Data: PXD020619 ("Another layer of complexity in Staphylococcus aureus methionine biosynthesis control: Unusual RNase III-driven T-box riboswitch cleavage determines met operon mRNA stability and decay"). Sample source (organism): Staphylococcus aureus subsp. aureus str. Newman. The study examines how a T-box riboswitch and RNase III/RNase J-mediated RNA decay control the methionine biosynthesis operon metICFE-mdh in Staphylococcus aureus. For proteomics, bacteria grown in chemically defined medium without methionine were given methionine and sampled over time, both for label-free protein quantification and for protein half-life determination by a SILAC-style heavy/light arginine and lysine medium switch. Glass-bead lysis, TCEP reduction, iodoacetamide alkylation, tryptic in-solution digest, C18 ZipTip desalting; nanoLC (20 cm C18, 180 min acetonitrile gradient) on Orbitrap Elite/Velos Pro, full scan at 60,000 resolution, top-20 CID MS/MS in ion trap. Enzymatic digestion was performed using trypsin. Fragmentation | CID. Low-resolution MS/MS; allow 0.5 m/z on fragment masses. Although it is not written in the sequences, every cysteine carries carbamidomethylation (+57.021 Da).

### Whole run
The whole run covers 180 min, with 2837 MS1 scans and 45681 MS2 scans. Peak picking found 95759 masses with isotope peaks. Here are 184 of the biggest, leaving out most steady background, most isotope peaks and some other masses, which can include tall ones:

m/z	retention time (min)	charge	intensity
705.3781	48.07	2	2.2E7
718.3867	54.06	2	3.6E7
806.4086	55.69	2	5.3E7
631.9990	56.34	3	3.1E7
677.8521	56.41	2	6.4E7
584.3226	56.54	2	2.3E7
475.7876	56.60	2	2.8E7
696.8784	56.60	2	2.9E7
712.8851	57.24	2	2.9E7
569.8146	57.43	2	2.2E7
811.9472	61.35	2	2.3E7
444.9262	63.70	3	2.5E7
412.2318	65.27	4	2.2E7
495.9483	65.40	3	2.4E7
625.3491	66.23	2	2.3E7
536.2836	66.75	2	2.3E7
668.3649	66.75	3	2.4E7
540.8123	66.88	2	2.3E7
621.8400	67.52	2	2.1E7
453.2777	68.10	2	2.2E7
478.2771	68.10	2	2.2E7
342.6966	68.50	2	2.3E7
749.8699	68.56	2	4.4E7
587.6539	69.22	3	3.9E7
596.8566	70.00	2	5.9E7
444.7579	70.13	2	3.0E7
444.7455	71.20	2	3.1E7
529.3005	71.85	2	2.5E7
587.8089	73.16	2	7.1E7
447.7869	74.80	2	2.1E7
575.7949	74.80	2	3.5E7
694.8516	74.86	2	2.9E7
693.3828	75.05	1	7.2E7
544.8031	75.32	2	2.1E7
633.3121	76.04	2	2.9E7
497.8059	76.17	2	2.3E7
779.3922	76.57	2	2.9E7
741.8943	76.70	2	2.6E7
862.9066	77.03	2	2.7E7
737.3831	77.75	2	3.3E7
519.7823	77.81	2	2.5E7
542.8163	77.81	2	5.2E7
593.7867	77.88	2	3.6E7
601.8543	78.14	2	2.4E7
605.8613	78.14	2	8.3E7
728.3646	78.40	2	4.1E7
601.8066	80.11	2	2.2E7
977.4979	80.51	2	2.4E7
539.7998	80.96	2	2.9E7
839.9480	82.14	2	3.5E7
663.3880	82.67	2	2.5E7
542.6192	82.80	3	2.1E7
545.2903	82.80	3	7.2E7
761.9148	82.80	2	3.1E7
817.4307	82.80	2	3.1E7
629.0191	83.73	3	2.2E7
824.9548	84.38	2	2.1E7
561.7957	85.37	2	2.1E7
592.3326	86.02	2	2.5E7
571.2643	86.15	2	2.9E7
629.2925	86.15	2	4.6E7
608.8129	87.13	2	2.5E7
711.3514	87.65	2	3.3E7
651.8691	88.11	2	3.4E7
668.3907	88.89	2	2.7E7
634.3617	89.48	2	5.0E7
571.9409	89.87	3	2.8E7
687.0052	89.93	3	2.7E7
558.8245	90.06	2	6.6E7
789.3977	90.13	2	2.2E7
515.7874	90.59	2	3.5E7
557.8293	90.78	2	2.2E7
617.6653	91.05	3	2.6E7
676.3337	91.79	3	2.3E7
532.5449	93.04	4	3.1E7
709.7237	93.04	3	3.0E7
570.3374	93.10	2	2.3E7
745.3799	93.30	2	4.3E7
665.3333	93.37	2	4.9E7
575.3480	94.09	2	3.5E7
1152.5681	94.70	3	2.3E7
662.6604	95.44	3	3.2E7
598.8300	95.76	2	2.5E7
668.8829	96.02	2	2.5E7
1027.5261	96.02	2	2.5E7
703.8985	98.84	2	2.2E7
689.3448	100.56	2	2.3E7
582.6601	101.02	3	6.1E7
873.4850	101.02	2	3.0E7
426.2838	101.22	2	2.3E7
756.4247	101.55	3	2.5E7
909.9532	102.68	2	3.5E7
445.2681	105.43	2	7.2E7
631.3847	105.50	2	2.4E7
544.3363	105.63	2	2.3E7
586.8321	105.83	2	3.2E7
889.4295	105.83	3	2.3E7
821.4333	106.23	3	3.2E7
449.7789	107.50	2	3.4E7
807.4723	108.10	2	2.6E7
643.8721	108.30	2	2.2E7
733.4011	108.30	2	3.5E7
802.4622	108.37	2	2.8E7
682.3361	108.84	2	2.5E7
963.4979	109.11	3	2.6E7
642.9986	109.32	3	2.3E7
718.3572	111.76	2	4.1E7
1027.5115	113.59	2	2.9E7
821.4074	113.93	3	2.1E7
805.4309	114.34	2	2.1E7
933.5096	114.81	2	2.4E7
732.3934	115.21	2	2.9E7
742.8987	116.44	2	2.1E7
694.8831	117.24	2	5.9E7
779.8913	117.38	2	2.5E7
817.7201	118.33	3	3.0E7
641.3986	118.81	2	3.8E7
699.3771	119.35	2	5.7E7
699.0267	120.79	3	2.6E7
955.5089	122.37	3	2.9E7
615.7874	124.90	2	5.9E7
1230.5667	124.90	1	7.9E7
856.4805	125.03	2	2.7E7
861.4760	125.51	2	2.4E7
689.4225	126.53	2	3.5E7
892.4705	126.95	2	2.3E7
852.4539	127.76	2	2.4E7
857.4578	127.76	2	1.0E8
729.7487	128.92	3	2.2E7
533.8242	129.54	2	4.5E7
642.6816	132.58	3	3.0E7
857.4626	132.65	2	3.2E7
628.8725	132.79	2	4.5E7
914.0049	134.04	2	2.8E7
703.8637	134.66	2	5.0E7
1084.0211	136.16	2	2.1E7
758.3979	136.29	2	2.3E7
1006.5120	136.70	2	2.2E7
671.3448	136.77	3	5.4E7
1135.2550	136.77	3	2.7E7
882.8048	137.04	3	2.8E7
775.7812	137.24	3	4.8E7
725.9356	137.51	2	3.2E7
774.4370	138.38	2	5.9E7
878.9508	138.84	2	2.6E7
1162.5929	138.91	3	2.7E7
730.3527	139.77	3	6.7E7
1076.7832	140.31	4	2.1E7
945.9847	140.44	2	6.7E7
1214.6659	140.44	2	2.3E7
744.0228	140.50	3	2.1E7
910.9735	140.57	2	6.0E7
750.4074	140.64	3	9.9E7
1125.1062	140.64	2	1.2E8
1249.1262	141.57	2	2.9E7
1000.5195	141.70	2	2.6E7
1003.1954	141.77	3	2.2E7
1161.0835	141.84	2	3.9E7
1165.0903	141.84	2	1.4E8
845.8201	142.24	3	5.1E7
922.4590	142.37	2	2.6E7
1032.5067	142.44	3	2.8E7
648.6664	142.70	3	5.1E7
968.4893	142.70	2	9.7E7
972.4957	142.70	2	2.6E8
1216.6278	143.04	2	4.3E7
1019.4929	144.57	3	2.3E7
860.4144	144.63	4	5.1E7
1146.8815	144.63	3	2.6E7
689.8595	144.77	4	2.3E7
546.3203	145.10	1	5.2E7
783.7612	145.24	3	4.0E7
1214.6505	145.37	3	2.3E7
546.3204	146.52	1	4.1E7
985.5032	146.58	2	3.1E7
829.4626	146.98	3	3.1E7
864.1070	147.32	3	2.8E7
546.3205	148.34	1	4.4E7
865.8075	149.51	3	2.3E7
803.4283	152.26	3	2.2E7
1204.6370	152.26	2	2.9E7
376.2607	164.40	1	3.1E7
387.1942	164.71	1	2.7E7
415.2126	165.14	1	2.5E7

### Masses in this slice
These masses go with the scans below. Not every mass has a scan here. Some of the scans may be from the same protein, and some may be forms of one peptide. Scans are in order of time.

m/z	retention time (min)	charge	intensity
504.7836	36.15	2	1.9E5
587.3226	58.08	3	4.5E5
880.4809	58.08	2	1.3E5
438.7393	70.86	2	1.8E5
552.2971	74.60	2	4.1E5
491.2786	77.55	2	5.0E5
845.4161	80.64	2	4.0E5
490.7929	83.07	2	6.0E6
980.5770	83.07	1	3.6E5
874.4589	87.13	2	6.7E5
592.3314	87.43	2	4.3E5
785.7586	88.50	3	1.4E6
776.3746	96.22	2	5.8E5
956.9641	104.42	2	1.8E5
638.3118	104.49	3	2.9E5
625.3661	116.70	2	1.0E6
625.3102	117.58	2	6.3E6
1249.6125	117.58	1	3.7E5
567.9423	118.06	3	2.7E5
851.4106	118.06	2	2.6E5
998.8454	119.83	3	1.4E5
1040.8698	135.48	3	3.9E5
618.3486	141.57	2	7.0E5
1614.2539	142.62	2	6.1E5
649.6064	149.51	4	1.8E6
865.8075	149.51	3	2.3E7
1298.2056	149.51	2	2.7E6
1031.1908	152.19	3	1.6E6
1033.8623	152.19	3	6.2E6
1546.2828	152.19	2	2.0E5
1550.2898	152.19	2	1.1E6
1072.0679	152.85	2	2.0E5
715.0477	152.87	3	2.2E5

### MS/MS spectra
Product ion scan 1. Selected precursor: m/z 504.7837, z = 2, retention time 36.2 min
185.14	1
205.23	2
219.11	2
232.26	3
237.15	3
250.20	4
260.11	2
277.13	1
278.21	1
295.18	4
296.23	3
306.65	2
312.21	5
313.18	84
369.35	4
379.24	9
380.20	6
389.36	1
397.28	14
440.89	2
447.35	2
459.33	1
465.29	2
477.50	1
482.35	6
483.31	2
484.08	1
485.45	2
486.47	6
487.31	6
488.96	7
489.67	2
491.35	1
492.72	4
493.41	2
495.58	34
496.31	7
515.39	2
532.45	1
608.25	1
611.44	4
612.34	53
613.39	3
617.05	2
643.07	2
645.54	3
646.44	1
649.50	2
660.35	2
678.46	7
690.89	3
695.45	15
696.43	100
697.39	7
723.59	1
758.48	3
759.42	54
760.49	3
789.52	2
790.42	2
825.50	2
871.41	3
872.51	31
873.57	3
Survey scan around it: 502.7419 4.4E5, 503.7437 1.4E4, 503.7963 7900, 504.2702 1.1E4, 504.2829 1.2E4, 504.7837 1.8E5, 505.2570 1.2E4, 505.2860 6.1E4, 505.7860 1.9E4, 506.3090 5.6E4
Peaks accounted for: y2 +QR[+10.0083] at 313.18, y4 +SD at 515.39, y5 +P at 612.34, y6 +F at 759.42, y7 +L at 872.51, b2 +K[+8.0142]L at 250.20, b3 +F at 397.28, b6 +PSD at 696.43, y2-H2O at 295.18, b2-H2O at 232.26, b3-H2O at 379.24, b6-H2O at 678.46, a3 at 369.35, precursor-H2O(2+) at 495.58, y5+i at 613.39, b6+i at 697.39, y6+i at 760.49, y7+i at 873.57
Candidates:
- K[+8.0142]LFPSDQR[+10.0083] [99%]
Protein: D-lactate dehydrogenase (NWMN_2459, A0A0H3KAJ0)

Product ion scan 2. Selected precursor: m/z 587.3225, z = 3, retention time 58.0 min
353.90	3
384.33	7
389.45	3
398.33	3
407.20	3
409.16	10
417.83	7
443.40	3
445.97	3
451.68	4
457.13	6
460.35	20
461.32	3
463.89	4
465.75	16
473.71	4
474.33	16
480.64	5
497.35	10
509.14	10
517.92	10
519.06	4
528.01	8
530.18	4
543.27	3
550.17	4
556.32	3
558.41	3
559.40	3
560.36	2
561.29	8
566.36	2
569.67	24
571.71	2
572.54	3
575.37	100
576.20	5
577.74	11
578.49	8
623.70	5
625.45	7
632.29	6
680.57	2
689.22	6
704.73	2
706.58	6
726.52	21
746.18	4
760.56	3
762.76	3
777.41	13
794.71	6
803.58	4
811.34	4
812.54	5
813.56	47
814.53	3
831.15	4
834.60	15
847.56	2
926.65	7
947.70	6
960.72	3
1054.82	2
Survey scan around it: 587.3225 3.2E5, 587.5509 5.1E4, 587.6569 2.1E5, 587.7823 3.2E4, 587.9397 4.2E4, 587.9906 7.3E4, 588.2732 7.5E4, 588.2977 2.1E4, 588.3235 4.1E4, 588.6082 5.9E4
Peaks accounted for: y3 +NDK[+8.0142] at 384.33, y4 +I at 497.35, y5 +Q at 625.45, y6 +T at 726.52, y7 +S at 813.56, y8 +I at 926.65, y8(2+) at 463.89, y9(2+) +Q at 528.01, y14(2+) at 831.15, b6 at 706.58, b7 +Q at 834.60, b7(2+) at 417.83, b8 +I at 947.70, b8(2+) at 474.33, b9(2+) +S at 517.92, b13(2+) at 746.18, b14(2+) +D at 803.58, b9-H2O(2+) at 509.14, b7-H2O(2+) or b7-NH3(2+) at 409.16, y7+i at 814.53
Candidates:
- VK[+8.0142]DNLQQISTQINDK[+8.0142] [99%]
Protein: Pyridoxal phosphate homeostasis protein (NWMN_1098, A0A0H3K8A7)

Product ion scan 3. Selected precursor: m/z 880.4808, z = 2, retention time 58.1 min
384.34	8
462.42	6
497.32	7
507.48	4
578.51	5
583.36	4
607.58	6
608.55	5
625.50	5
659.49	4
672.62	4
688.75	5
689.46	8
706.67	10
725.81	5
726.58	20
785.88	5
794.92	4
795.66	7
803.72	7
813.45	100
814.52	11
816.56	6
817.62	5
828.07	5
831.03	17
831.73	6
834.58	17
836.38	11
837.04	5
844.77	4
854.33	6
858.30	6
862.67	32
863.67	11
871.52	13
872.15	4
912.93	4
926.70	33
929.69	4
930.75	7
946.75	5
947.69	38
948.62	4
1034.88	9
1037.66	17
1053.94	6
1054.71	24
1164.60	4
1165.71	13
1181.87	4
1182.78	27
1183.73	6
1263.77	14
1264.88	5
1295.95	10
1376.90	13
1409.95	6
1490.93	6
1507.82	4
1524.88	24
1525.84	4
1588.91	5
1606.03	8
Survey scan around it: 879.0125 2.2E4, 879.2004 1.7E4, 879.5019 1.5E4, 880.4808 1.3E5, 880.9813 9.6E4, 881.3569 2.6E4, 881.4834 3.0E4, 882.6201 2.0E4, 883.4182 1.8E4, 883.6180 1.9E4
Same neutral mass as scan 2, in a different charge state and at about the same time. Recurring here: scan 2's b8, y3, y4, y5, y6, y7, y8 and y14(2+).
Peaks accounted for: y3 +NDK[+8.0142] at 384.34, y4 +I at 497.32, y5 +Q at 625.50, y6 +T at 726.58, y7 +S at 813.45, y8 +I at 926.70, y9 +Q at 1054.71, y10 +Q at 1182.78, y11 +L at 1295.95, y12 +N at 1409.95, y13 +D at 1524.88, y14(2+) +K[+8.0142] at 831.03, b5 at 578.51, b6 +Q at 706.67, b7 +Q at 834.58, b8 +I at 947.69, b9 +S at 1034.88, b11 +TQ at 1263.77, b12 +I at 1376.90, b13 +N at 1490.93, b14 +D at 1606.03, y5-H2O at 607.58, y7-H2O at 795.66, y9-NH3 at 1037.66, y10-H2O at 1164.60, y10-NH3 at 1165.71, y13-NH3 at 1507.82, b6-NH3 at 689.46, b7-H2O at 816.56, b8-H2O at 929.69, b8-NH3 at 930.75, b14-NH3 at 1588.91, precursor-H2O(2+) at 871.52, y7+i at 814.52, b8+i at 948.62, y10+i at 1183.73, b11+i at 1264.88, y13+i at 1525.84
Candidates:
- VK[+8.0142]DNLQQISTQINDK[+8.0142] [99%]
Protein: Pyridoxal phosphate homeostasis protein (NWMN_1098, A0A0H3K8A7)

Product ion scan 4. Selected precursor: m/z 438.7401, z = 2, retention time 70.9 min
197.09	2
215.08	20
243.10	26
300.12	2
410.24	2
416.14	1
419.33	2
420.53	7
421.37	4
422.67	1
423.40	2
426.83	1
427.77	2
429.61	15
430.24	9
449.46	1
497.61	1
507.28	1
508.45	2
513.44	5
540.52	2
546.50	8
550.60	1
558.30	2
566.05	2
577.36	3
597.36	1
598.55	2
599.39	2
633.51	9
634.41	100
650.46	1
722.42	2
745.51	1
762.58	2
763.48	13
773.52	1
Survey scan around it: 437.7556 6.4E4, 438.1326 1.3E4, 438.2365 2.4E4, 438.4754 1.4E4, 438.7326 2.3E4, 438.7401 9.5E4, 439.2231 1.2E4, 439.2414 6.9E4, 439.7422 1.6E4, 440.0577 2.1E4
Peaks accounted for: y3 +FQK[+8.0142] at 430.24, y4 +F at 577.36, y5 +G at 634.41, y6 +E at 763.48, b2 +LE at 243.10, b6 at 722.42, a2 at 215.08, a4 at 419.33, precursor-H2O(2+) at 429.61
Candidates:
- LEGFFQK[+8.0142] [99%]
Protein: Pyridoxal phosphate homeostasis protein (NWMN_1098, A0A0H3K8A7)

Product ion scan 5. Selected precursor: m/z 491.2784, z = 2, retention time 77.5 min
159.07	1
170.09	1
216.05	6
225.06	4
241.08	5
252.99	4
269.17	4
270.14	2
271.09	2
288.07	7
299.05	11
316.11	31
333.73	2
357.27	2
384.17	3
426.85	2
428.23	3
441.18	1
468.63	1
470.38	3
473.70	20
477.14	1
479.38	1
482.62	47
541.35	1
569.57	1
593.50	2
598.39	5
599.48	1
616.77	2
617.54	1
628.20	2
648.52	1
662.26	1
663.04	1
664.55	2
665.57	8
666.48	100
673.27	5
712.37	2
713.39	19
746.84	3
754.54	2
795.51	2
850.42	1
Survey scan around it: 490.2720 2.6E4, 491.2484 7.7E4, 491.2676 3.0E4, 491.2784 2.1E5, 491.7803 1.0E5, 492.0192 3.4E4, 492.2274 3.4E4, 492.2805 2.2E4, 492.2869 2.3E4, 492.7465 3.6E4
Peaks accounted for: y6 at 666.48, b2 +WE at 316.11, y2-NH3 at 225.06, b2-NH3 at 299.05, a2 at 288.07, precursor-H2O(2+) at 482.62
Candidates:
- WEPTILSK[+8.0142] [98%]
Protein: D-lactate dehydrogenase (NWMN_2459, A0A0H3KAJ0)

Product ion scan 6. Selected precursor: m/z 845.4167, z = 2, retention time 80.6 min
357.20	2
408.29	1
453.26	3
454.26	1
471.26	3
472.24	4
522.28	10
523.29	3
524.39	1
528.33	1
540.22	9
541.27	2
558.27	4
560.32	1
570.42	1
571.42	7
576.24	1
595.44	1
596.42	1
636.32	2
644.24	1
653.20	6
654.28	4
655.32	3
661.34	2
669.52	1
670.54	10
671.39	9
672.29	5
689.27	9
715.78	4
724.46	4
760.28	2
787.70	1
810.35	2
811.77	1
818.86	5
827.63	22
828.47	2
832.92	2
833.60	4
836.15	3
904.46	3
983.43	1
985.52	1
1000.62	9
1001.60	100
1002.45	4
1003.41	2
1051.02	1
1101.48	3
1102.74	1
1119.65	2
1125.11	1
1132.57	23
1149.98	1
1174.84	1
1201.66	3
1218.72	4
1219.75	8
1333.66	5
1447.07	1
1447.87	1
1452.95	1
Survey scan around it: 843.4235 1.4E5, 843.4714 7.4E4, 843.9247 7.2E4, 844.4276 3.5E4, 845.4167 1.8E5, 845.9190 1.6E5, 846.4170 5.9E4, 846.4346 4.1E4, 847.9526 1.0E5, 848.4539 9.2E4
Peaks accounted for: y4 at 472.24, y5 +V at 571.42, y6 +V at 670.54, y7 +Y at 833.60, y8 +A at 904.46, y9 +P at 1001.60, y10 +M at 1132.57, y11 +S at 1219.75, y13(2+) +NN at 724.46, b4 at 471.26, b5 +S at 558.27, b6 +M at 689.27, b11 at 1218.72, b4-H2O at 453.26, b5-H2O at 540.22, b10-H2O at 1101.48
Candidates:
- EINNSMPAYVVDTTK[+8.0142] [99%]
Protein: Capsular polysaccharide biosynthesis protein CapO (capO, A0A0H3K6C8)

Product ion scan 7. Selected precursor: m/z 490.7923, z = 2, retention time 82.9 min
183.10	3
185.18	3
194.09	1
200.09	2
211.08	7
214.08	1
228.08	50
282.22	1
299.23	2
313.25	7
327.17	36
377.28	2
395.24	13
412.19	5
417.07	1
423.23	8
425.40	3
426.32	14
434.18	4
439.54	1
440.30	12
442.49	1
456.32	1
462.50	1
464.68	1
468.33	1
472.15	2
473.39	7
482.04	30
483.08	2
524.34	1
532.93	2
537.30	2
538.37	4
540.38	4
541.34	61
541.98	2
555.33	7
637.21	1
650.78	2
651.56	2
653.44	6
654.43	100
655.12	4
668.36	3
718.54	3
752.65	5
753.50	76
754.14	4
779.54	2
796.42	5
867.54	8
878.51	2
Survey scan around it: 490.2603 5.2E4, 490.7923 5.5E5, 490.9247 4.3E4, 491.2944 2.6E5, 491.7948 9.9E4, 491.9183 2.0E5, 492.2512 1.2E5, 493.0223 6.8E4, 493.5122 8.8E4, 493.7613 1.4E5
Peaks accounted for: y1 +R[+10.0083] at 185.18, y2 +Q at 313.25, y3 +L at 426.32, y4 +D at 541.34, y5 +L at 654.43, y6 +V at 753.50, y6(2+) at 377.28, y7 +N at 867.54, b2 +LN at 228.08, b3 +V at 327.17, b4 +L at 440.30, b5 +D at 555.33, b6 +L at 668.36, b7 +Q at 796.42, b2-NH3 at 211.08, b4-NH3 at 423.23, b5-H2O at 537.30, b5-NH3 at 538.37, a3 at 299.23, precursor-H2O(2+) at 482.04
Candidates:
- LNVLDLQR[+10.0083] [99%]
Protein: 1,4-dihydroxy-2-naphthoyl-CoA synthase (menB, Q99V48)

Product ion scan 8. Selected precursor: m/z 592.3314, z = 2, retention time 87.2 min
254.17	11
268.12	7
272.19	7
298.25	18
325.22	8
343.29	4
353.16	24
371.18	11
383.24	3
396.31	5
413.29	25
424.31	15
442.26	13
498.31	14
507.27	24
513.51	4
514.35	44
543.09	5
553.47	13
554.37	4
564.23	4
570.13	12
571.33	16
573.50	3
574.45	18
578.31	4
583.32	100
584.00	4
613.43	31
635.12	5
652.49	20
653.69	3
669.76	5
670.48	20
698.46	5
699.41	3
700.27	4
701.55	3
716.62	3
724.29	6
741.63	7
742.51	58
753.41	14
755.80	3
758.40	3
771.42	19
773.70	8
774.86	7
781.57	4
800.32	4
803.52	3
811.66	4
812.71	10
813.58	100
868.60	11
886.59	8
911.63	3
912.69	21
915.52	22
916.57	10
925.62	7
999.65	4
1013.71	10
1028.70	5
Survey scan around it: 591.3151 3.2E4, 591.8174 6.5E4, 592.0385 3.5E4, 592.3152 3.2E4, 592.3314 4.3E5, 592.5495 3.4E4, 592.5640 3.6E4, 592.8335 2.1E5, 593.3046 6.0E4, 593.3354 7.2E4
Peaks accounted for: y2 +LR[+10.0083] at 298.25, y3 +D at 413.29, y4 +T at 514.35, y5 +V at 613.43, y6 +E at 742.51, y7 +A at 813.58, y8 +V at 912.69, y9 +T at 1013.71, y9(2+) at 507.27, b3 +GLT at 272.19, b4 +V at 371.18, b5 +A at 442.26, b6 +E at 571.33, b7 +V at 670.48, b8 +T at 771.42, b9 +D at 886.59, b10 +L at 999.65, y3-NH3 at 396.31, b3-H2O at 254.17, b4-H2O at 353.16, b5-H2O at 424.31, b6-H2O at 553.47, b7-H2O at 652.49, b8-H2O at 753.41, b9-H2O at 868.60, a4 at 343.29, precursor-H2O(2+) at 583.32, b6-H2O+i at 554.37, b7-H2O+i at 653.69
Candidates:
- GLTVAEVTDLR[+10.0083] [99%]
Protein: Large ribosomal subunit protein uL10 (rplJ, A6QEJ1)

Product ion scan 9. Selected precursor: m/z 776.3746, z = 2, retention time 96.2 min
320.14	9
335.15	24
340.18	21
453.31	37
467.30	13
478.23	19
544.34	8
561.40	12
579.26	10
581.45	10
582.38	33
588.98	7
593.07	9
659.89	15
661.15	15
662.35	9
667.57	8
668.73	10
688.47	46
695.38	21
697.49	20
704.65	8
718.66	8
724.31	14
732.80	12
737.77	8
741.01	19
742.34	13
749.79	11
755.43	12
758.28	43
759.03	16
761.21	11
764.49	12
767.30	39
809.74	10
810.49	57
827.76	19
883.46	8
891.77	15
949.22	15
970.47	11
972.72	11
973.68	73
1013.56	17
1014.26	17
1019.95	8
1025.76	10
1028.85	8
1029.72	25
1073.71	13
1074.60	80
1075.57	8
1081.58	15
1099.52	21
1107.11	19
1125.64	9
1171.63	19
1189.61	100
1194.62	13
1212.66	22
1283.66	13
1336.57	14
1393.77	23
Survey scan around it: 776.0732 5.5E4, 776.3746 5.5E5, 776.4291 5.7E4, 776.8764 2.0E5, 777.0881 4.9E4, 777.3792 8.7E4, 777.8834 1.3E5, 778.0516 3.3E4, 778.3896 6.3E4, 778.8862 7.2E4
Peaks accounted for: y3 +ANK[+8.0142] at 340.18, y4 +L at 453.31, y5 +E at 582.38, y6 +L at 695.38, y7 +D at 810.49, y8 +Y at 973.68, y9 +T at 1074.60, y10 +D at 1189.61, y11 +F at 1336.57, y12 +G at 1393.77, y12(2+) at 697.49, b5 at 478.23, b6 +T at 579.26, b7 +Y at 742.34, b9 +DL at 970.47, b10 +E at 1099.52, b11 +L at 1212.66, b12 +A at 1283.66, y10-H2O at 1171.63, y12-H2O(2+) at 688.47, b7-H2O at 724.31, b10-H2O at 1081.58, b11-H2O at 1194.62, a4 at 335.15, precursor-H2O(2+) at 767.30, y9+i at 1075.57
Candidates:
- SAGFDTYDLELANK[+8.0142] [99%]
Protein: D-lactate dehydrogenase (NWMN_2459, A0A0H3KAJ0)

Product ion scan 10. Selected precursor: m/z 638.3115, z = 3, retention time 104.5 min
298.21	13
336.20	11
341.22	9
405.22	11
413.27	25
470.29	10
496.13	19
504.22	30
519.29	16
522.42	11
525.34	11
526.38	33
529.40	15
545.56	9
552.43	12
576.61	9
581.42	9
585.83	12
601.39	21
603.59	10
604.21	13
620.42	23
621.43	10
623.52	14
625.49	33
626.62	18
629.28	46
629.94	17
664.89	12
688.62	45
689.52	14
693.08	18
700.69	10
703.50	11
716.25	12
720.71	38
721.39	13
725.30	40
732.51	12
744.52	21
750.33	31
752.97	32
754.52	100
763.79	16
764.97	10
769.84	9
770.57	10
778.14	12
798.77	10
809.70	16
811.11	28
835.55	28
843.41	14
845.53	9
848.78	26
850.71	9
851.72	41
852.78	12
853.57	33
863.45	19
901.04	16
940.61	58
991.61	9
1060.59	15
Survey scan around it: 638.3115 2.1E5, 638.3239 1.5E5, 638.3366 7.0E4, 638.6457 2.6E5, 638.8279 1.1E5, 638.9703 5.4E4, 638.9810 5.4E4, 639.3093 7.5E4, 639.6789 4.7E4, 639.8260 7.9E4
Peaks accounted for: y5 at 525.34, y13(2+) at 811.11, b11-H2O(2+) at 750.33, y6 or y11(2+) at 688.62, y7 or b13-H2O(2+) at 835.55
Candidates:
- EYDEIK[+8.0142]YEFYEGIAK[+8.0142] [25%]
- something else [75%]
Protein: 1,4-dihydroxy-2-naphthoyl-CoA synthase (menB, Q99V48), if the peptide is right

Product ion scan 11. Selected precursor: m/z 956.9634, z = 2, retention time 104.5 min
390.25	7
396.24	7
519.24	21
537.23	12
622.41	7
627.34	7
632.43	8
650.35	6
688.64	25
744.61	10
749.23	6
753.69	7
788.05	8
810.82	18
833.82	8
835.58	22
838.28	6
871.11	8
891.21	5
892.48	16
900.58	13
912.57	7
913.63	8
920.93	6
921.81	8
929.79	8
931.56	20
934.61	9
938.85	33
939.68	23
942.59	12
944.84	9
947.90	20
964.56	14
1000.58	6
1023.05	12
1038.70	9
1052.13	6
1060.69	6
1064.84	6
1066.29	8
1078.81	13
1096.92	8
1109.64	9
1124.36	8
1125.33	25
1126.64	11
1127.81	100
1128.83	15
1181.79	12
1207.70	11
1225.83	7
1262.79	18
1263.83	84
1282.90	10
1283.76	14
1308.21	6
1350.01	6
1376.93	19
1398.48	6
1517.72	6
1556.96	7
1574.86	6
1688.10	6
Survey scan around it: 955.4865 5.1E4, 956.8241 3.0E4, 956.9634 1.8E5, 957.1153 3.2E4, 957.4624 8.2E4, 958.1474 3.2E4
Peaks accounted for: y4 at 396.24, y6 +YE at 688.64, y7 +F at 835.58, y8 +E at 964.56, y9 +Y at 1127.81, y10 +K[+8.0142] at 1263.83, y11 +I at 1376.93, y12(2+) +E at 753.69, y14(2+) +YD at 892.48, b4 at 537.23, b5 +I at 650.35, b8 +K[+8.0142]YE at 1078.81, b9 +F at 1225.83, b11 +YE at 1517.72, b12 +G at 1574.86, b12(2+) at 788.05, b13 +I at 1688.10, y9-H2O at 1109.64, y12-H2O(2+) at 744.61, b3-H2O at 390.25, b4-H2O at 519.24, b5-H2O at 632.43, b7-H2O at 931.56, b8-H2O at 1060.69, b9-H2O at 1207.70, b12-H2O at 1556.96, a5 at 622.41, y9+i at 1128.83
Candidates:
- EYDEIK[+8.0142]YEFYEGIAK[+8.0142] [99%]
Protein: 1,4-dihydroxy-2-naphthoyl-CoA synthase (menB, Q99V48)

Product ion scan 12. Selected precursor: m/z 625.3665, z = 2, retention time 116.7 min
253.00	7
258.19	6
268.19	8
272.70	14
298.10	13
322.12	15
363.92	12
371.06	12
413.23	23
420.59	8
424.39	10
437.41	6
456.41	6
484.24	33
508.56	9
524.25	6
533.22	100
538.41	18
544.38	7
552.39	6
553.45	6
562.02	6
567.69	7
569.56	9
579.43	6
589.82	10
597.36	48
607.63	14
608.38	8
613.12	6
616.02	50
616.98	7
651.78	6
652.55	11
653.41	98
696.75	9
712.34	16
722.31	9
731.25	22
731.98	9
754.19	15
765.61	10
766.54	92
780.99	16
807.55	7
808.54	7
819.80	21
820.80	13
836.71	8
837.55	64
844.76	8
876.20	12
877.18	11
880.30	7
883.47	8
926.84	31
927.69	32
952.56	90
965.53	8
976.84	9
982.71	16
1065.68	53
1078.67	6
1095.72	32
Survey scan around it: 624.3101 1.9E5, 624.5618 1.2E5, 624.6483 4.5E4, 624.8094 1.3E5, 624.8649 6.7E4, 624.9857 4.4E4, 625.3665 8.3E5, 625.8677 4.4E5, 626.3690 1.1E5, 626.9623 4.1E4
Peaks accounted for: y2 +IK[+8.0142] at 268.19, y4 +GV at 424.39, y5 +N at 538.41, y6 +D at 653.41, y7 +L at 766.54, y8 +A at 837.55, y9 +D at 952.56, y10 +L at 1065.68, y10(2+) at 533.22, y11(2+) +L at 589.82, b3 +ALL at 298.10, b4 +D at 413.23, b5 +A at 484.24, b6 +L at 597.36, b7 +D at 712.34, b9 +NG at 883.47, b11 +VI at 1095.72, b6-H2O at 579.43, b8-H2O at 808.54, b10-NH3 at 965.53, b11-NH3 at 1078.67, a5 at 456.41, precursor-H2O(2+) at 616.02
Candidates:
- ALLDALDNGVIK[+8.0142] [99%]
Protein: D-lactate dehydrogenase (NWMN_2459, A0A0H3KAJ0)

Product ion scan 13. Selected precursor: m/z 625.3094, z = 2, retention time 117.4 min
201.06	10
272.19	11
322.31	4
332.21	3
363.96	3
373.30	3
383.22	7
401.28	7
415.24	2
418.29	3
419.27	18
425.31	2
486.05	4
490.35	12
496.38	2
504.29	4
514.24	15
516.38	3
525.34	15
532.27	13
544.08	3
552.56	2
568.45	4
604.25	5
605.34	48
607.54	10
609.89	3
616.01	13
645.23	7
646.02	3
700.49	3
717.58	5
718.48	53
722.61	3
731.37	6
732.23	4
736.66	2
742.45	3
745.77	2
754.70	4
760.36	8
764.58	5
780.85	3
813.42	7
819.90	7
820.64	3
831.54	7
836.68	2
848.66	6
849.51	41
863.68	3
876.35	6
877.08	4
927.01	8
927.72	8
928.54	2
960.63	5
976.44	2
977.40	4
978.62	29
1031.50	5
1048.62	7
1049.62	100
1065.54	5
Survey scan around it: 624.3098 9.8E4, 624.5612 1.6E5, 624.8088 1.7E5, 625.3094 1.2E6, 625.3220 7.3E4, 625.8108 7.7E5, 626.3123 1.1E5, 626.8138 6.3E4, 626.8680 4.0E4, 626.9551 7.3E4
Peaks accounted for: y3 +FSR[+10.0083] at 419.27, y4 +A at 490.35, y5 +D at 605.34, y6 +I at 718.48, y7 +M at 849.51, y7(2+) at 425.31, y9 +AE at 1049.62, y9(2+) at 525.34, b2 +TV at 201.06, b5 +AEM at 532.27, b7 +ID at 760.36, b10 +AFS at 1065.54, y6-H2O at 700.49, y9-H2O at 1031.50, b4-H2O at 383.22, b5-H2O at 514.24, b7-H2O at 742.45, b8-H2O at 813.42, a4 at 373.30, a5 at 504.29, y2 or b3 at 272.19, y8 or b9 at 978.62
Candidates:
- TVAEMIDAFSR[+10.0083] [99%]
Protein: 1,4-dihydroxy-2-naphthoyl-CoA synthase (menB, Q99V48)

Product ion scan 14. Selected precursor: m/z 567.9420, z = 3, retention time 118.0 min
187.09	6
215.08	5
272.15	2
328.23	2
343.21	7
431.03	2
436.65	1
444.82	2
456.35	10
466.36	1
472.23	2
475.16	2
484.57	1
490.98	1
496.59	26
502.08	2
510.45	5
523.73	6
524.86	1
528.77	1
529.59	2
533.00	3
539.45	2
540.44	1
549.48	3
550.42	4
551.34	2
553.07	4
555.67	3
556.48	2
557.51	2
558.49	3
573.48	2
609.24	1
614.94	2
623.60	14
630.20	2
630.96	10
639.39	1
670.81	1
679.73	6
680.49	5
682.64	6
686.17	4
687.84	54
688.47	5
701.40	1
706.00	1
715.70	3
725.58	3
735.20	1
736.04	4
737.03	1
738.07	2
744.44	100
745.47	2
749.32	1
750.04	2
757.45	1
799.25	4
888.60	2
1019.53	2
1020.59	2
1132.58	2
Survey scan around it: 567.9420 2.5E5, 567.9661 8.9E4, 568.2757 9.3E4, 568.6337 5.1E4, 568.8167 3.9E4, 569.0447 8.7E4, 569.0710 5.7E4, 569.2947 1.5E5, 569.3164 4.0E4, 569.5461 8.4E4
Peaks accounted for: y10(2+) at 630.96, y11(2+) +N at 687.84, y12(2+) +I at 744.44, y12(3+) at 496.59, b2 +DV at 215.08, b3 +I at 328.23, a2 at 187.09
Candidates:
- DVINDVDYFHALDR[+10.0083] [99%]
Protein: Pyridoxal phosphate homeostasis protein (NWMN_1098, A0A0H3K8A7)

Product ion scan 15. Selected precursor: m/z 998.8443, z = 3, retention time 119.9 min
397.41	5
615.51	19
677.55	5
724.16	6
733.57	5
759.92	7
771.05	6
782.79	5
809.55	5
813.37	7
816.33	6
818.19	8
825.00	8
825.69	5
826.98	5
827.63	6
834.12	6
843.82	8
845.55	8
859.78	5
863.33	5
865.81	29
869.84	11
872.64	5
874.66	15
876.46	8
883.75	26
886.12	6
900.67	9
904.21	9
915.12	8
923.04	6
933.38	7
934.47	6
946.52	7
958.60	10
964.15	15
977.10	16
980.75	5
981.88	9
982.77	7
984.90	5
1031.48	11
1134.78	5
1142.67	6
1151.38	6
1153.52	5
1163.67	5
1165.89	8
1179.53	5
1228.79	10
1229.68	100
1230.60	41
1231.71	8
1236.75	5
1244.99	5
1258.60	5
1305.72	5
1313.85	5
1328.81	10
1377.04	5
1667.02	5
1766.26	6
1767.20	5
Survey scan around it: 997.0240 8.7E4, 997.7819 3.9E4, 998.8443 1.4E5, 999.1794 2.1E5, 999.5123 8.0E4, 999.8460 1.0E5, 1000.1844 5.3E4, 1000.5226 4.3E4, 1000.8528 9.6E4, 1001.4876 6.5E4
Peaks accounted for: y8 at 1031.48, y10 +PT at 1229.68, y10(2+) at 615.51, y11 +V at 1328.81, b16 at 1667.02, b16(2+) at 834.12, b17 +V at 1766.26, b17(2+) at 883.75, b16-H2O(2+) at 825.00, b17-H2O(2+) at 874.66, y10+i at 1230.60, b17+i at 1767.20
Candidates:
- LK[+8.0142]VSTTPDASDVFIIAVPTPNNDDQYR[+10.0083] [60%]
- something else [40%]
Protein: Capsular polysaccharide biosynthesis protein CapO (capO, A0A0H3K6C8), if the peptide is right

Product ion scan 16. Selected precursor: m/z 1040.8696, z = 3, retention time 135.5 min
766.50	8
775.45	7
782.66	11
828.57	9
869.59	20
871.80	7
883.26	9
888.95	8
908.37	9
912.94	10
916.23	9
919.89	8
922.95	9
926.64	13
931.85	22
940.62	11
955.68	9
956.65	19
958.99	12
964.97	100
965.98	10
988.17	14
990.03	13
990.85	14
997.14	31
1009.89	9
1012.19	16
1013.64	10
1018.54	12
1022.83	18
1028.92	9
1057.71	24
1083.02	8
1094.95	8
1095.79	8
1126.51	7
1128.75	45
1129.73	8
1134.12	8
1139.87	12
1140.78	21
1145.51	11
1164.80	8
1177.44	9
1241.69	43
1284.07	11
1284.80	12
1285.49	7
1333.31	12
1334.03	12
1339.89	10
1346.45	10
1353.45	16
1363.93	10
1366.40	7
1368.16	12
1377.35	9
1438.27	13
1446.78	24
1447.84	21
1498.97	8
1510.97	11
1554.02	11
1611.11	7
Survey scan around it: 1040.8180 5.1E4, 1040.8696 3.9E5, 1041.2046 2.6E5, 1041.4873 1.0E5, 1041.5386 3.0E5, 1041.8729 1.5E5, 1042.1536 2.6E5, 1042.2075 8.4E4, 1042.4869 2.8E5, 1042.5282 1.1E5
Peaks accounted for: y8 at 782.66, y9 +S at 869.59, y10 +S at 956.65, y11 +T at 1057.71, y12 +A at 1128.75, y13 +I at 1241.69, y16 +PTA at 1510.97, y20(2+) at 964.97, b13 at 1339.89, b15 +LT at 1554.02, b16 +G at 1611.11, b19(2+) +PTA at 940.62, b20(2+) +I at 997.14, b28(2+) at 1377.35, y17-H2O(2+) at 775.45, y12+i at 1129.73
Candidates:
- AAEK[+8.0142]AGIEGLDEFLTGPTAIATSSEDAVAAAK[+8.0142] [90%]
Protein: Large ribosomal subunit protein uL10 (rplJ, A6QEJ1)

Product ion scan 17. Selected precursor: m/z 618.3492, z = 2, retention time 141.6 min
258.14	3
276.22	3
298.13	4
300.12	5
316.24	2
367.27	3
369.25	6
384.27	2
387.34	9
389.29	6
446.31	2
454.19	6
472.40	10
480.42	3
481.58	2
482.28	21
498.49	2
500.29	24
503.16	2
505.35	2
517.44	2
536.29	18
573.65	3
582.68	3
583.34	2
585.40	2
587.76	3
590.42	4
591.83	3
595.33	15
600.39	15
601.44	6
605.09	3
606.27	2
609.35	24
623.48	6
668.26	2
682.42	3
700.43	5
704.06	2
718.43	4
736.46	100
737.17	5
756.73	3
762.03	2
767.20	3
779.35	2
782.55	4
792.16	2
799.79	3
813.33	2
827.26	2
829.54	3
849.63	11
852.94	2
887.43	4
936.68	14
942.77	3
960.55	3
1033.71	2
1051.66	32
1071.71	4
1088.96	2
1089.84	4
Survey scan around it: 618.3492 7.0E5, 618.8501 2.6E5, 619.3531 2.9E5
Peaks accounted for: y2 +EK at 276.22, y3 +L at 389.29, y4 +F at 536.29, y5 +S at 623.48, y6 +L at 736.46, y7 +I at 849.63, y8 +S at 936.68, y9 +D at 1051.66, b3 +ALD at 300.12, b4 +S at 387.34, b5 +I at 500.29, b7 +LS at 700.43, b9 +FL at 960.55, y2-H2O at 258.14, y6-H2O at 718.43, y9-H2O at 1033.71, b4-H2O at 369.25, b5-H2O at 482.28, b6-H2O at 595.33, b7-H2O at 682.42, b8-H2O at 829.54, b10-H2O at 1071.71, a5 at 472.40, precursor-H2O(2+) at 609.35
Candidates:
- ALDSILSFLEK [99%]
Protein: Capsular polysaccharide biosynthesis protein CapO (capO, A0A0H3K6C8)

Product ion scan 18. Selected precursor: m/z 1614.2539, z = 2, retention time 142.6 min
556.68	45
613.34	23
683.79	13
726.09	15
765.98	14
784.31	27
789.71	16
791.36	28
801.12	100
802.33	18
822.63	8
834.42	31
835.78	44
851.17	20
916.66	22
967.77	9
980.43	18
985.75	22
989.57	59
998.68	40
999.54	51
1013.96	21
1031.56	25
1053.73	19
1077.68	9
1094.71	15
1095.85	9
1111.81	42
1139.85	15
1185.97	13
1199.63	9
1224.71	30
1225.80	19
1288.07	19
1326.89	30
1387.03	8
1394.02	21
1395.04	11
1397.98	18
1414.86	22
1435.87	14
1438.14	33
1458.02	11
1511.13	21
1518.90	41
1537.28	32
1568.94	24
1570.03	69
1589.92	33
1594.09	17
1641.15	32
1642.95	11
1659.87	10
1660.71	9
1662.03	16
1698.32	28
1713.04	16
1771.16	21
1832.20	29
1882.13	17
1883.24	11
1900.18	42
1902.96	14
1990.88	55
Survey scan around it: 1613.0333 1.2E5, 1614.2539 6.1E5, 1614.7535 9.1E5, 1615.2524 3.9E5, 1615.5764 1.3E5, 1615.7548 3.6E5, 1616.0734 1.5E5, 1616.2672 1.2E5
Peaks accounted for: y7 at 835.78, y8 +Y at 998.68, y9 +L at 1111.81, y10 +L at 1224.71, y14 at 1568.94, y16 +MA at 1771.16, b11 at 1031.56, b15 at 1458.02, b17 +MA at 1659.87, b19 +GD at 1832.20, b20 +A at 1902.96, y9-NH3 at 1094.71, y17-NH3 at 1882.13, b17-NH3 at 1642.95, y9-NH3+i at 1095.85, y10+i at 1225.80, b17+i at 1660.71, y17-NH3+i at 1883.24
Candidates:
- AAMNADTDGLAGLQQMAGDATLLYYTTDEAK[+8.0142] [70%]
- something else [30%]
Protein: 1,4-dihydroxy-2-naphthoyl-CoA synthase (menB, Q99V48), if the peptide is right

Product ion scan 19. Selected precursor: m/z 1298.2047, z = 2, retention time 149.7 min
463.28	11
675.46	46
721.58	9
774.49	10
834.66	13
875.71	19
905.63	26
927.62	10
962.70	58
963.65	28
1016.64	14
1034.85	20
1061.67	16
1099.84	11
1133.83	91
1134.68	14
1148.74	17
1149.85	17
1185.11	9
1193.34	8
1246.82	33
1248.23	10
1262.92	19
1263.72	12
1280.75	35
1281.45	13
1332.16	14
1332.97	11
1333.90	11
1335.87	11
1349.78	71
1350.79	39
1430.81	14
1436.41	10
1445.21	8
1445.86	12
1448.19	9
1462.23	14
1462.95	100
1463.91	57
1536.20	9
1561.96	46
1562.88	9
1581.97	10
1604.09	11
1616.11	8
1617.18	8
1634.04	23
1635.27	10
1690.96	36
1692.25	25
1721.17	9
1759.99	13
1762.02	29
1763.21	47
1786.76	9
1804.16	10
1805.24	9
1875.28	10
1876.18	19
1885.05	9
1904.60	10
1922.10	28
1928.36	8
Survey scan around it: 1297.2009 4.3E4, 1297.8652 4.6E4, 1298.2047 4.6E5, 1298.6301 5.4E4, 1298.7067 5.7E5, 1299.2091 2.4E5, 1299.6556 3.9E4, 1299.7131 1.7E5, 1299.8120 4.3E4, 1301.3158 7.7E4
Peaks accounted for: y3 +DYR[+10.0083] at 463.28, y5 +IV at 675.46, y6 +V at 774.49, y7 +T at 875.71, y8 +S at 962.70, y9 +V at 1061.67, y10 +S at 1148.74, y11 +N at 1262.92, y12 +S at 1349.78, y13 +L at 1462.95, y14 +V at 1561.96, y15 +E at 1690.96, y16 +A at 1762.02, b6 at 721.58, b7 +I at 834.66, b8 +A at 905.63, b10 +EV at 1133.83, b11 +L at 1246.82, b12 +S at 1333.90, b15 +NSV at 1634.04, b16 +S at 1721.17, y13-NH3 at 1445.86, b9-H2O at 1016.64, b13-NH3 at 1430.81, b17-H2O at 1804.16, y8+i at 963.65, b10+i at 1134.68, y12+i at 1350.79, y13+i at 1463.91, y14+i at 1562.88, b17-H2O+i at 1805.24
Candidates:
- K[+8.0142]QLVDEIAEVLSNSVSTVIVDYR[+10.0083] [99%]
Protein: Large ribosomal subunit protein uL10 (rplJ, A6QEJ1)

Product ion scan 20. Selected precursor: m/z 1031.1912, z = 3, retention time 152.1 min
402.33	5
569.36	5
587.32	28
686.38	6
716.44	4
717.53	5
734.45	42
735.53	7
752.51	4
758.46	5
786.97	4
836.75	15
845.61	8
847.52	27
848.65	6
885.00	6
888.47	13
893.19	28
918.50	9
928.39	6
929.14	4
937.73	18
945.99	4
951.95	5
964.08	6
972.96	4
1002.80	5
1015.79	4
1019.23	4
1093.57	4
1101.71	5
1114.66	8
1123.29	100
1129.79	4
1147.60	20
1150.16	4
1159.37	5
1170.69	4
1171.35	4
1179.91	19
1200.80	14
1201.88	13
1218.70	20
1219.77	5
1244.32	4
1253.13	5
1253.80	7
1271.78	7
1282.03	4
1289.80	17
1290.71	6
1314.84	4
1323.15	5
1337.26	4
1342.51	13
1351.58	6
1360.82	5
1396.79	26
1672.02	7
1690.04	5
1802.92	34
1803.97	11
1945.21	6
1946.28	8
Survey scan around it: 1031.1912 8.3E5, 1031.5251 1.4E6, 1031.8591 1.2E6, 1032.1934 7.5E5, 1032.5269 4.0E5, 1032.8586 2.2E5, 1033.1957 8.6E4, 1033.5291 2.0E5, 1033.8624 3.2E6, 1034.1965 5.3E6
Peaks accounted for: y4 at 402.33, y6 +GQ at 587.32, y7 +F at 734.45, y8 +I at 847.52, y9 +A at 918.50, y11 +DN at 1147.60, y12 +A at 1218.70, y13 +A at 1289.80, y15(2+) +TI at 752.51, y22(2+) at 1159.37, b10 at 888.47, b12 +NV at 1101.71, b13 +V at 1200.80, b14 +C at 1360.82, b17(2+) +DLT at 845.61, b18 +I at 1802.92, b20(2+) +AA at 972.96, b23(2+) +DNA at 1123.29, b24(2+) +I at 1179.91, b25(2+) +F at 1253.13, y6-H2O at 569.36, y7-H2O at 716.44, y21-H2O(2+) at 1093.57, y22-H2O(2+) at 1150.16, b9-NH3 at 758.46, b17-H2O(2+) at 836.75, b18-H2O(2+) at 893.19, b20-H2O(2+) at 964.08, b24-H2O(2+) at 1170.69, b25-H2O(2+) at 1244.32, b19(2+) or y18-H2O(2+) at 937.73, y7+i at 735.53, y8+i at 848.65, b13+i at 1201.88, y12+i at 1219.77, y13+i at 1290.71, b18+i at 1803.97
Candidates:
- GYAVGGGNVLNVVCDLTIAADNAIFGQTGPK [99%]
Protein: 1,4-dihydroxy-2-naphthoyl-CoA synthase (menB, Q99V48)

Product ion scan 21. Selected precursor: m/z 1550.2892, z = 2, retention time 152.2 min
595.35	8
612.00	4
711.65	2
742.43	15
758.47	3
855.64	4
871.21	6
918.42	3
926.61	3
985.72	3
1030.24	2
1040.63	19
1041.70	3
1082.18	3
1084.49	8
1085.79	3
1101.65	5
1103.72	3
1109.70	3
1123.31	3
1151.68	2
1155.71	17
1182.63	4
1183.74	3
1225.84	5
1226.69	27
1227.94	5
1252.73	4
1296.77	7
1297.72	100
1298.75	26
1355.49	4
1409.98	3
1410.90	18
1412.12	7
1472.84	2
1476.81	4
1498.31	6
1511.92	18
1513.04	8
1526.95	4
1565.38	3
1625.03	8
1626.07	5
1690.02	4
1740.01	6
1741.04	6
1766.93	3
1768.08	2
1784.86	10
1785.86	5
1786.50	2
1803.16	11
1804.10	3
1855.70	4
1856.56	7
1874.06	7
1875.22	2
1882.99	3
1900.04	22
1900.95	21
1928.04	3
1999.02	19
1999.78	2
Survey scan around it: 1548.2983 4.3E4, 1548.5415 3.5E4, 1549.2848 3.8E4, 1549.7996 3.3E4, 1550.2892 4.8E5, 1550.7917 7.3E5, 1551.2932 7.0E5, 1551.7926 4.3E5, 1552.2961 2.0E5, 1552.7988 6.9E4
Against scan 20, this peptide measures about 8.01 Da heavier. Shared peaks include that scan's b12 and b18. Shifted by that mass: that scan's y6 to 595.35, y7 to 742.43, y8 to 855.64, y9 to 926.61, y11 to 1155.71.
Peaks accounted for: y6 at 595.35, y7 +F at 742.43, y8 +I at 855.64, y9 +A at 926.61, y10 +N at 1040.63, y11 +D at 1155.71, y12 +A at 1226.69, y13 +A at 1297.72, y14 +I at 1410.90, y15 +T at 1511.92, y16 +L at 1625.03, y17 +D at 1740.01, y18 +C at 1900.04, y19 +V at 1999.02, y27(2+) at 1355.49, b12 at 1101.65, b17 at 1690.02, b18 +I at 1803.16, b19 +A at 1874.06, y18-NH3 at 1882.99, b9-NH3 at 758.47, b12-NH3 at 1084.49, b13-H2O at 1182.63, b18-H2O at 1784.86, b20-NH3 at 1928.04, y10+i at 1041.70, y13+i at 1298.75, y15+i at 1513.04, y16+i at 1626.07, y17+i at 1741.04, b18-H2O+i at 1785.86, b18+i at 1804.10, b19+i at 1875.22, y18+i at 1900.95
Candidates:
- GYAVGGGNVLNVVCDLTIAADNAIFGQTGPK[+8.0142] [99%]
Protein: 1,4-dihydroxy-2-naphthoyl-CoA synthase (menB, Q99V48)

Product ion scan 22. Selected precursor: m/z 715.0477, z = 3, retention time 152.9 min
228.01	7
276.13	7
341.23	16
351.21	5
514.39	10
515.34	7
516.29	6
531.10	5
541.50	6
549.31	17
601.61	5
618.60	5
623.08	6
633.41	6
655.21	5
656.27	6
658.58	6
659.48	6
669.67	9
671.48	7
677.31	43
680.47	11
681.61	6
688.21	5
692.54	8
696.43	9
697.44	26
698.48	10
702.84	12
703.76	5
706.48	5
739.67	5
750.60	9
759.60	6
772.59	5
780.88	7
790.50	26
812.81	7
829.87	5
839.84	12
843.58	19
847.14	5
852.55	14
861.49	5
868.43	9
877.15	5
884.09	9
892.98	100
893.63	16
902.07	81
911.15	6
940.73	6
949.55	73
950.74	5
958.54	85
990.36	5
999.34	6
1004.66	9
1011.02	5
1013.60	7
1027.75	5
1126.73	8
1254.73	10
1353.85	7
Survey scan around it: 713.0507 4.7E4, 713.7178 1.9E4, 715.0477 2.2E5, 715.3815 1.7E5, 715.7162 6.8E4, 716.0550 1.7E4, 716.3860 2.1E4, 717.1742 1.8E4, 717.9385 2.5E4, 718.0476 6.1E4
Peaks accounted for: y2 +TR at 276.13, y5 +TGD at 549.31, y6 +Q at 677.31, y7 +L at 790.50, y9 +DV at 1004.66, y13(2+) at 702.84, y14(2+) +L at 759.60, y16(2+) +DA at 852.55, y17(2+) +V at 902.07, y18(2+) +I at 958.54, b3 +NLI at 341.23, b12 at 1254.73, b13 +V at 1353.85, b17(2+) at 877.15, y14-H2O(2+) at 750.60, y16-H2O(2+) at 843.58, y17-H2O(2+) at 892.98, y18-H2O(2+) at 949.55
Candidates:
- NLIVDALDATLDVLQTGDTR [99%]
Protein: D-lactate dehydrogenase (NWMN_2459, A0A0H3KAJ0)

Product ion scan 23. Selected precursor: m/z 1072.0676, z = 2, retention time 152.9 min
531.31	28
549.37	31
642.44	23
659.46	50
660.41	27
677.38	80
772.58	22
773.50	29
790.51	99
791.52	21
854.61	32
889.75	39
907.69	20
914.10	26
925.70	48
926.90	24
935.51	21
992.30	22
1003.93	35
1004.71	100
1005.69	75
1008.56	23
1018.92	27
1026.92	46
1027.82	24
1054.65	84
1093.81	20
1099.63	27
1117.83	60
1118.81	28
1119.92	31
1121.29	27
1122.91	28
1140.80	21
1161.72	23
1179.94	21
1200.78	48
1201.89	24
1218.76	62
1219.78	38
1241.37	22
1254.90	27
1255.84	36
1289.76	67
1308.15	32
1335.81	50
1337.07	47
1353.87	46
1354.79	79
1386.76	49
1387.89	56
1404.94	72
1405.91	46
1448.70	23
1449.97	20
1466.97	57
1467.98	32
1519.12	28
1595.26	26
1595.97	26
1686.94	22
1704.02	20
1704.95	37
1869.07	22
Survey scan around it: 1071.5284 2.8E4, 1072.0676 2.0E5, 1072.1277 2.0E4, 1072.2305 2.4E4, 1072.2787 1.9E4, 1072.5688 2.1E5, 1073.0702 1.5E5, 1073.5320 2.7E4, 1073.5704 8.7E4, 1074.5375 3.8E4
Same neutral mass as scan 22, in a different charge state and at about the same time. The peaks in common include scan 22's b12, b13, y5, y6, y7 and y9.
Peaks accounted for: y5 at 549.37, y6 +Q at 677.38, y7 +L at 790.51, y8 +V at 889.75, y9 +D at 1004.71, y10 +L at 1117.83, y11 +T at 1218.76, y12 +A at 1289.76, y13 +D at 1404.94, y16 +DAL at 1704.02, b8 at 854.61, b9 +A at 925.70, b10 +T at 1026.92, b12 +LD at 1254.90, b13 +V at 1353.87, b14 +L at 1466.97, b15 +Q at 1595.26, y5-H2O at 531.31, y7-H2O at 772.58, y7-NH3 at 773.50, y16-NH3 at 1686.94, b9-H2O at 907.69, b10-H2O at 1008.56, b11-NH3 at 1122.91, b13-H2O at 1335.81, b14-NH3 at 1449.97, y7+i at 791.52, b9+i at 926.90, y9+i at 1005.69, b10+i at 1027.82, y10+i at 1118.81, y11+i at 1219.78, y13+i at 1405.91, b14+i at 1467.98
Candidates:
- NLIVDALDATLDVLQTGDTR [99%]
Protein: D-lactate dehydrogenase (NWMN_2459, A0A0H3KAJ0)

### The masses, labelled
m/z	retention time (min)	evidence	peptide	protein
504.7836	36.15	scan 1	K[+8.0142]LFPSDQR[+10.0083]	D-lactate dehydrogenase (A0A0H3KAJ0)
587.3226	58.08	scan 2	VK[+8.0142]DNLQQISTQINDK[+8.0142]	Pyridoxal phosphate homeostasis protein (A0A0H3K8A7)
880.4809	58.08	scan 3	VK[+8.0142]DNLQQISTQINDK[+8.0142]	Pyridoxal phosphate homeostasis protein (A0A0H3K8A7)
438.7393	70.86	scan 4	LEGFFQK[+8.0142]	Pyridoxal phosphate homeostasis protein (A0A0H3K8A7)
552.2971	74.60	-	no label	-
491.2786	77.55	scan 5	WEPTILSK[+8.0142]	D-lactate dehydrogenase (A0A0H3KAJ0)
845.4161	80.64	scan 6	EINNSMPAYVVDTTK[+8.0142]	capO
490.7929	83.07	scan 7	LNVLDLQR[+10.0083]	menB
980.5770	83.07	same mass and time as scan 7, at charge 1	LNVLDLQR[+10.0083]	menB
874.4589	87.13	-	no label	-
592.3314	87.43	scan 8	GLTVAEVTDLR[+10.0083]	rplJ
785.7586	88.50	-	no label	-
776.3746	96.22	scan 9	SAGFDTYDLELANK[+8.0142]	D-lactate dehydrogenase (A0A0H3KAJ0)
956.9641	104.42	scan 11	EYDEIK[+8.0142]YEFYEGIAK[+8.0142]	menB
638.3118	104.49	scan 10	EYDEIK[+8.0142]YEFYEGIAK[+8.0142] (only a guess)	menB, if the peptide is right
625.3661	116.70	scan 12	ALLDALDNGVIK[+8.0142]	D-lactate dehydrogenase (A0A0H3KAJ0)
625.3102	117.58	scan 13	TVAEMIDAFSR[+10.0083]	menB
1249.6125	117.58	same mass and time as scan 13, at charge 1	TVAEMIDAFSR[+10.0083]	menB
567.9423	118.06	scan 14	DVINDVDYFHALDR[+10.0083]	Pyridoxal phosphate homeostasis protein (A0A0H3K8A7)
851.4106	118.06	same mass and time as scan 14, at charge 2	DVINDVDYFHALDR[+10.0083]	Pyridoxal phosphate homeostasis protein (A0A0H3K8A7)
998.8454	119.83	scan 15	LK[+8.0142]VSTTPDASDVFIIAVPTPNNDDQYR[+10.0083] (uncertain)	capO, if the peptide is right
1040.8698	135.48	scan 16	AAEK[+8.0142]AGIEGLDEFLTGPTAIATSSEDAVAAAK[+8.0142]	rplJ
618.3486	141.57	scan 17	ALDSILSFLEK	capO
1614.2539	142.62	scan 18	AAMNADTDGLAGLQQMAGDATLLYYTTDEAK[+8.0142] (uncertain)	menB, if the peptide is right
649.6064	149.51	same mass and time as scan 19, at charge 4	K[+8.0142]QLVDEIAEVLSNSVSTVIVDYR[+10.0083]	rplJ
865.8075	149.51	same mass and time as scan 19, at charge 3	K[+8.0142]QLVDEIAEVLSNSVSTVIVDYR[+10.0083]	rplJ
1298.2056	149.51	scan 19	K[+8.0142]QLVDEIAEVLSNSVSTVIVDYR[+10.0083]	rplJ
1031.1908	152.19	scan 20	GYAVGGGNVLNVVCDLTIAADNAIFGQTGPK	menB
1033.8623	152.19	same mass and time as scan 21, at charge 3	GYAVGGGNVLNVVCDLTIAADNAIFGQTGPK[+8.0142]	menB
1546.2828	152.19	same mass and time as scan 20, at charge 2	GYAVGGGNVLNVVCDLTIAADNAIFGQTGPK	menB
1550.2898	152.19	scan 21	GYAVGGGNVLNVVCDLTIAADNAIFGQTGPK[+8.0142]	menB
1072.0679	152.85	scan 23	NLIVDALDATLDVLQTGDTR	D-lactate dehydrogenase (A0A0H3KAJ0)
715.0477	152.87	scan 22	NLIVDALDATLDVLQTGDTR	D-lactate dehydrogenase (A0A0H3KAJ0)

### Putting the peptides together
- Scans 1, 5, 9, 12, 22 and 23: 5 peptides of D-lactate dehydrogenase (NWMN_2459, A0A0H3KAJ0). These scans cover residues 77-90, 135-142, 245-256, 268-275 and 309-328 of its 332 residues.
- Scans 2, 3, 4 and 14: 3 peptides of Pyridoxal phosphate homeostasis protein (NWMN_1098, A0A0H3K8A7). These scans cover residues 3-17, 57-63 and 86-99 of its 224 residues.
- Scans 6 and 17: 2 peptides of Capsular polysaccharide biosynthesis protein CapO (capO, A0A0H3K6C8). These scans cover residues 100-110 and 282-296 of its 420 residues. Scan 15 may belong here too.
- Scans 7, 11, 13, 20 and 21: 4 peptides of 1,4-dihydroxy-2-naphthoyl-CoA synthase (menB, Q99V48). These scans cover residues 11-25, 41-51, 94-101 and 116-146 of its 273 residues. Scans 10 and 18 may belong here too.
- Scans 8, 16 and 19: 3 peptides of Large ribosomal subunit protein uL10 (rplJ, A6QEJ1). These scans cover residues 9-42 and 63-94 of its 166 residues.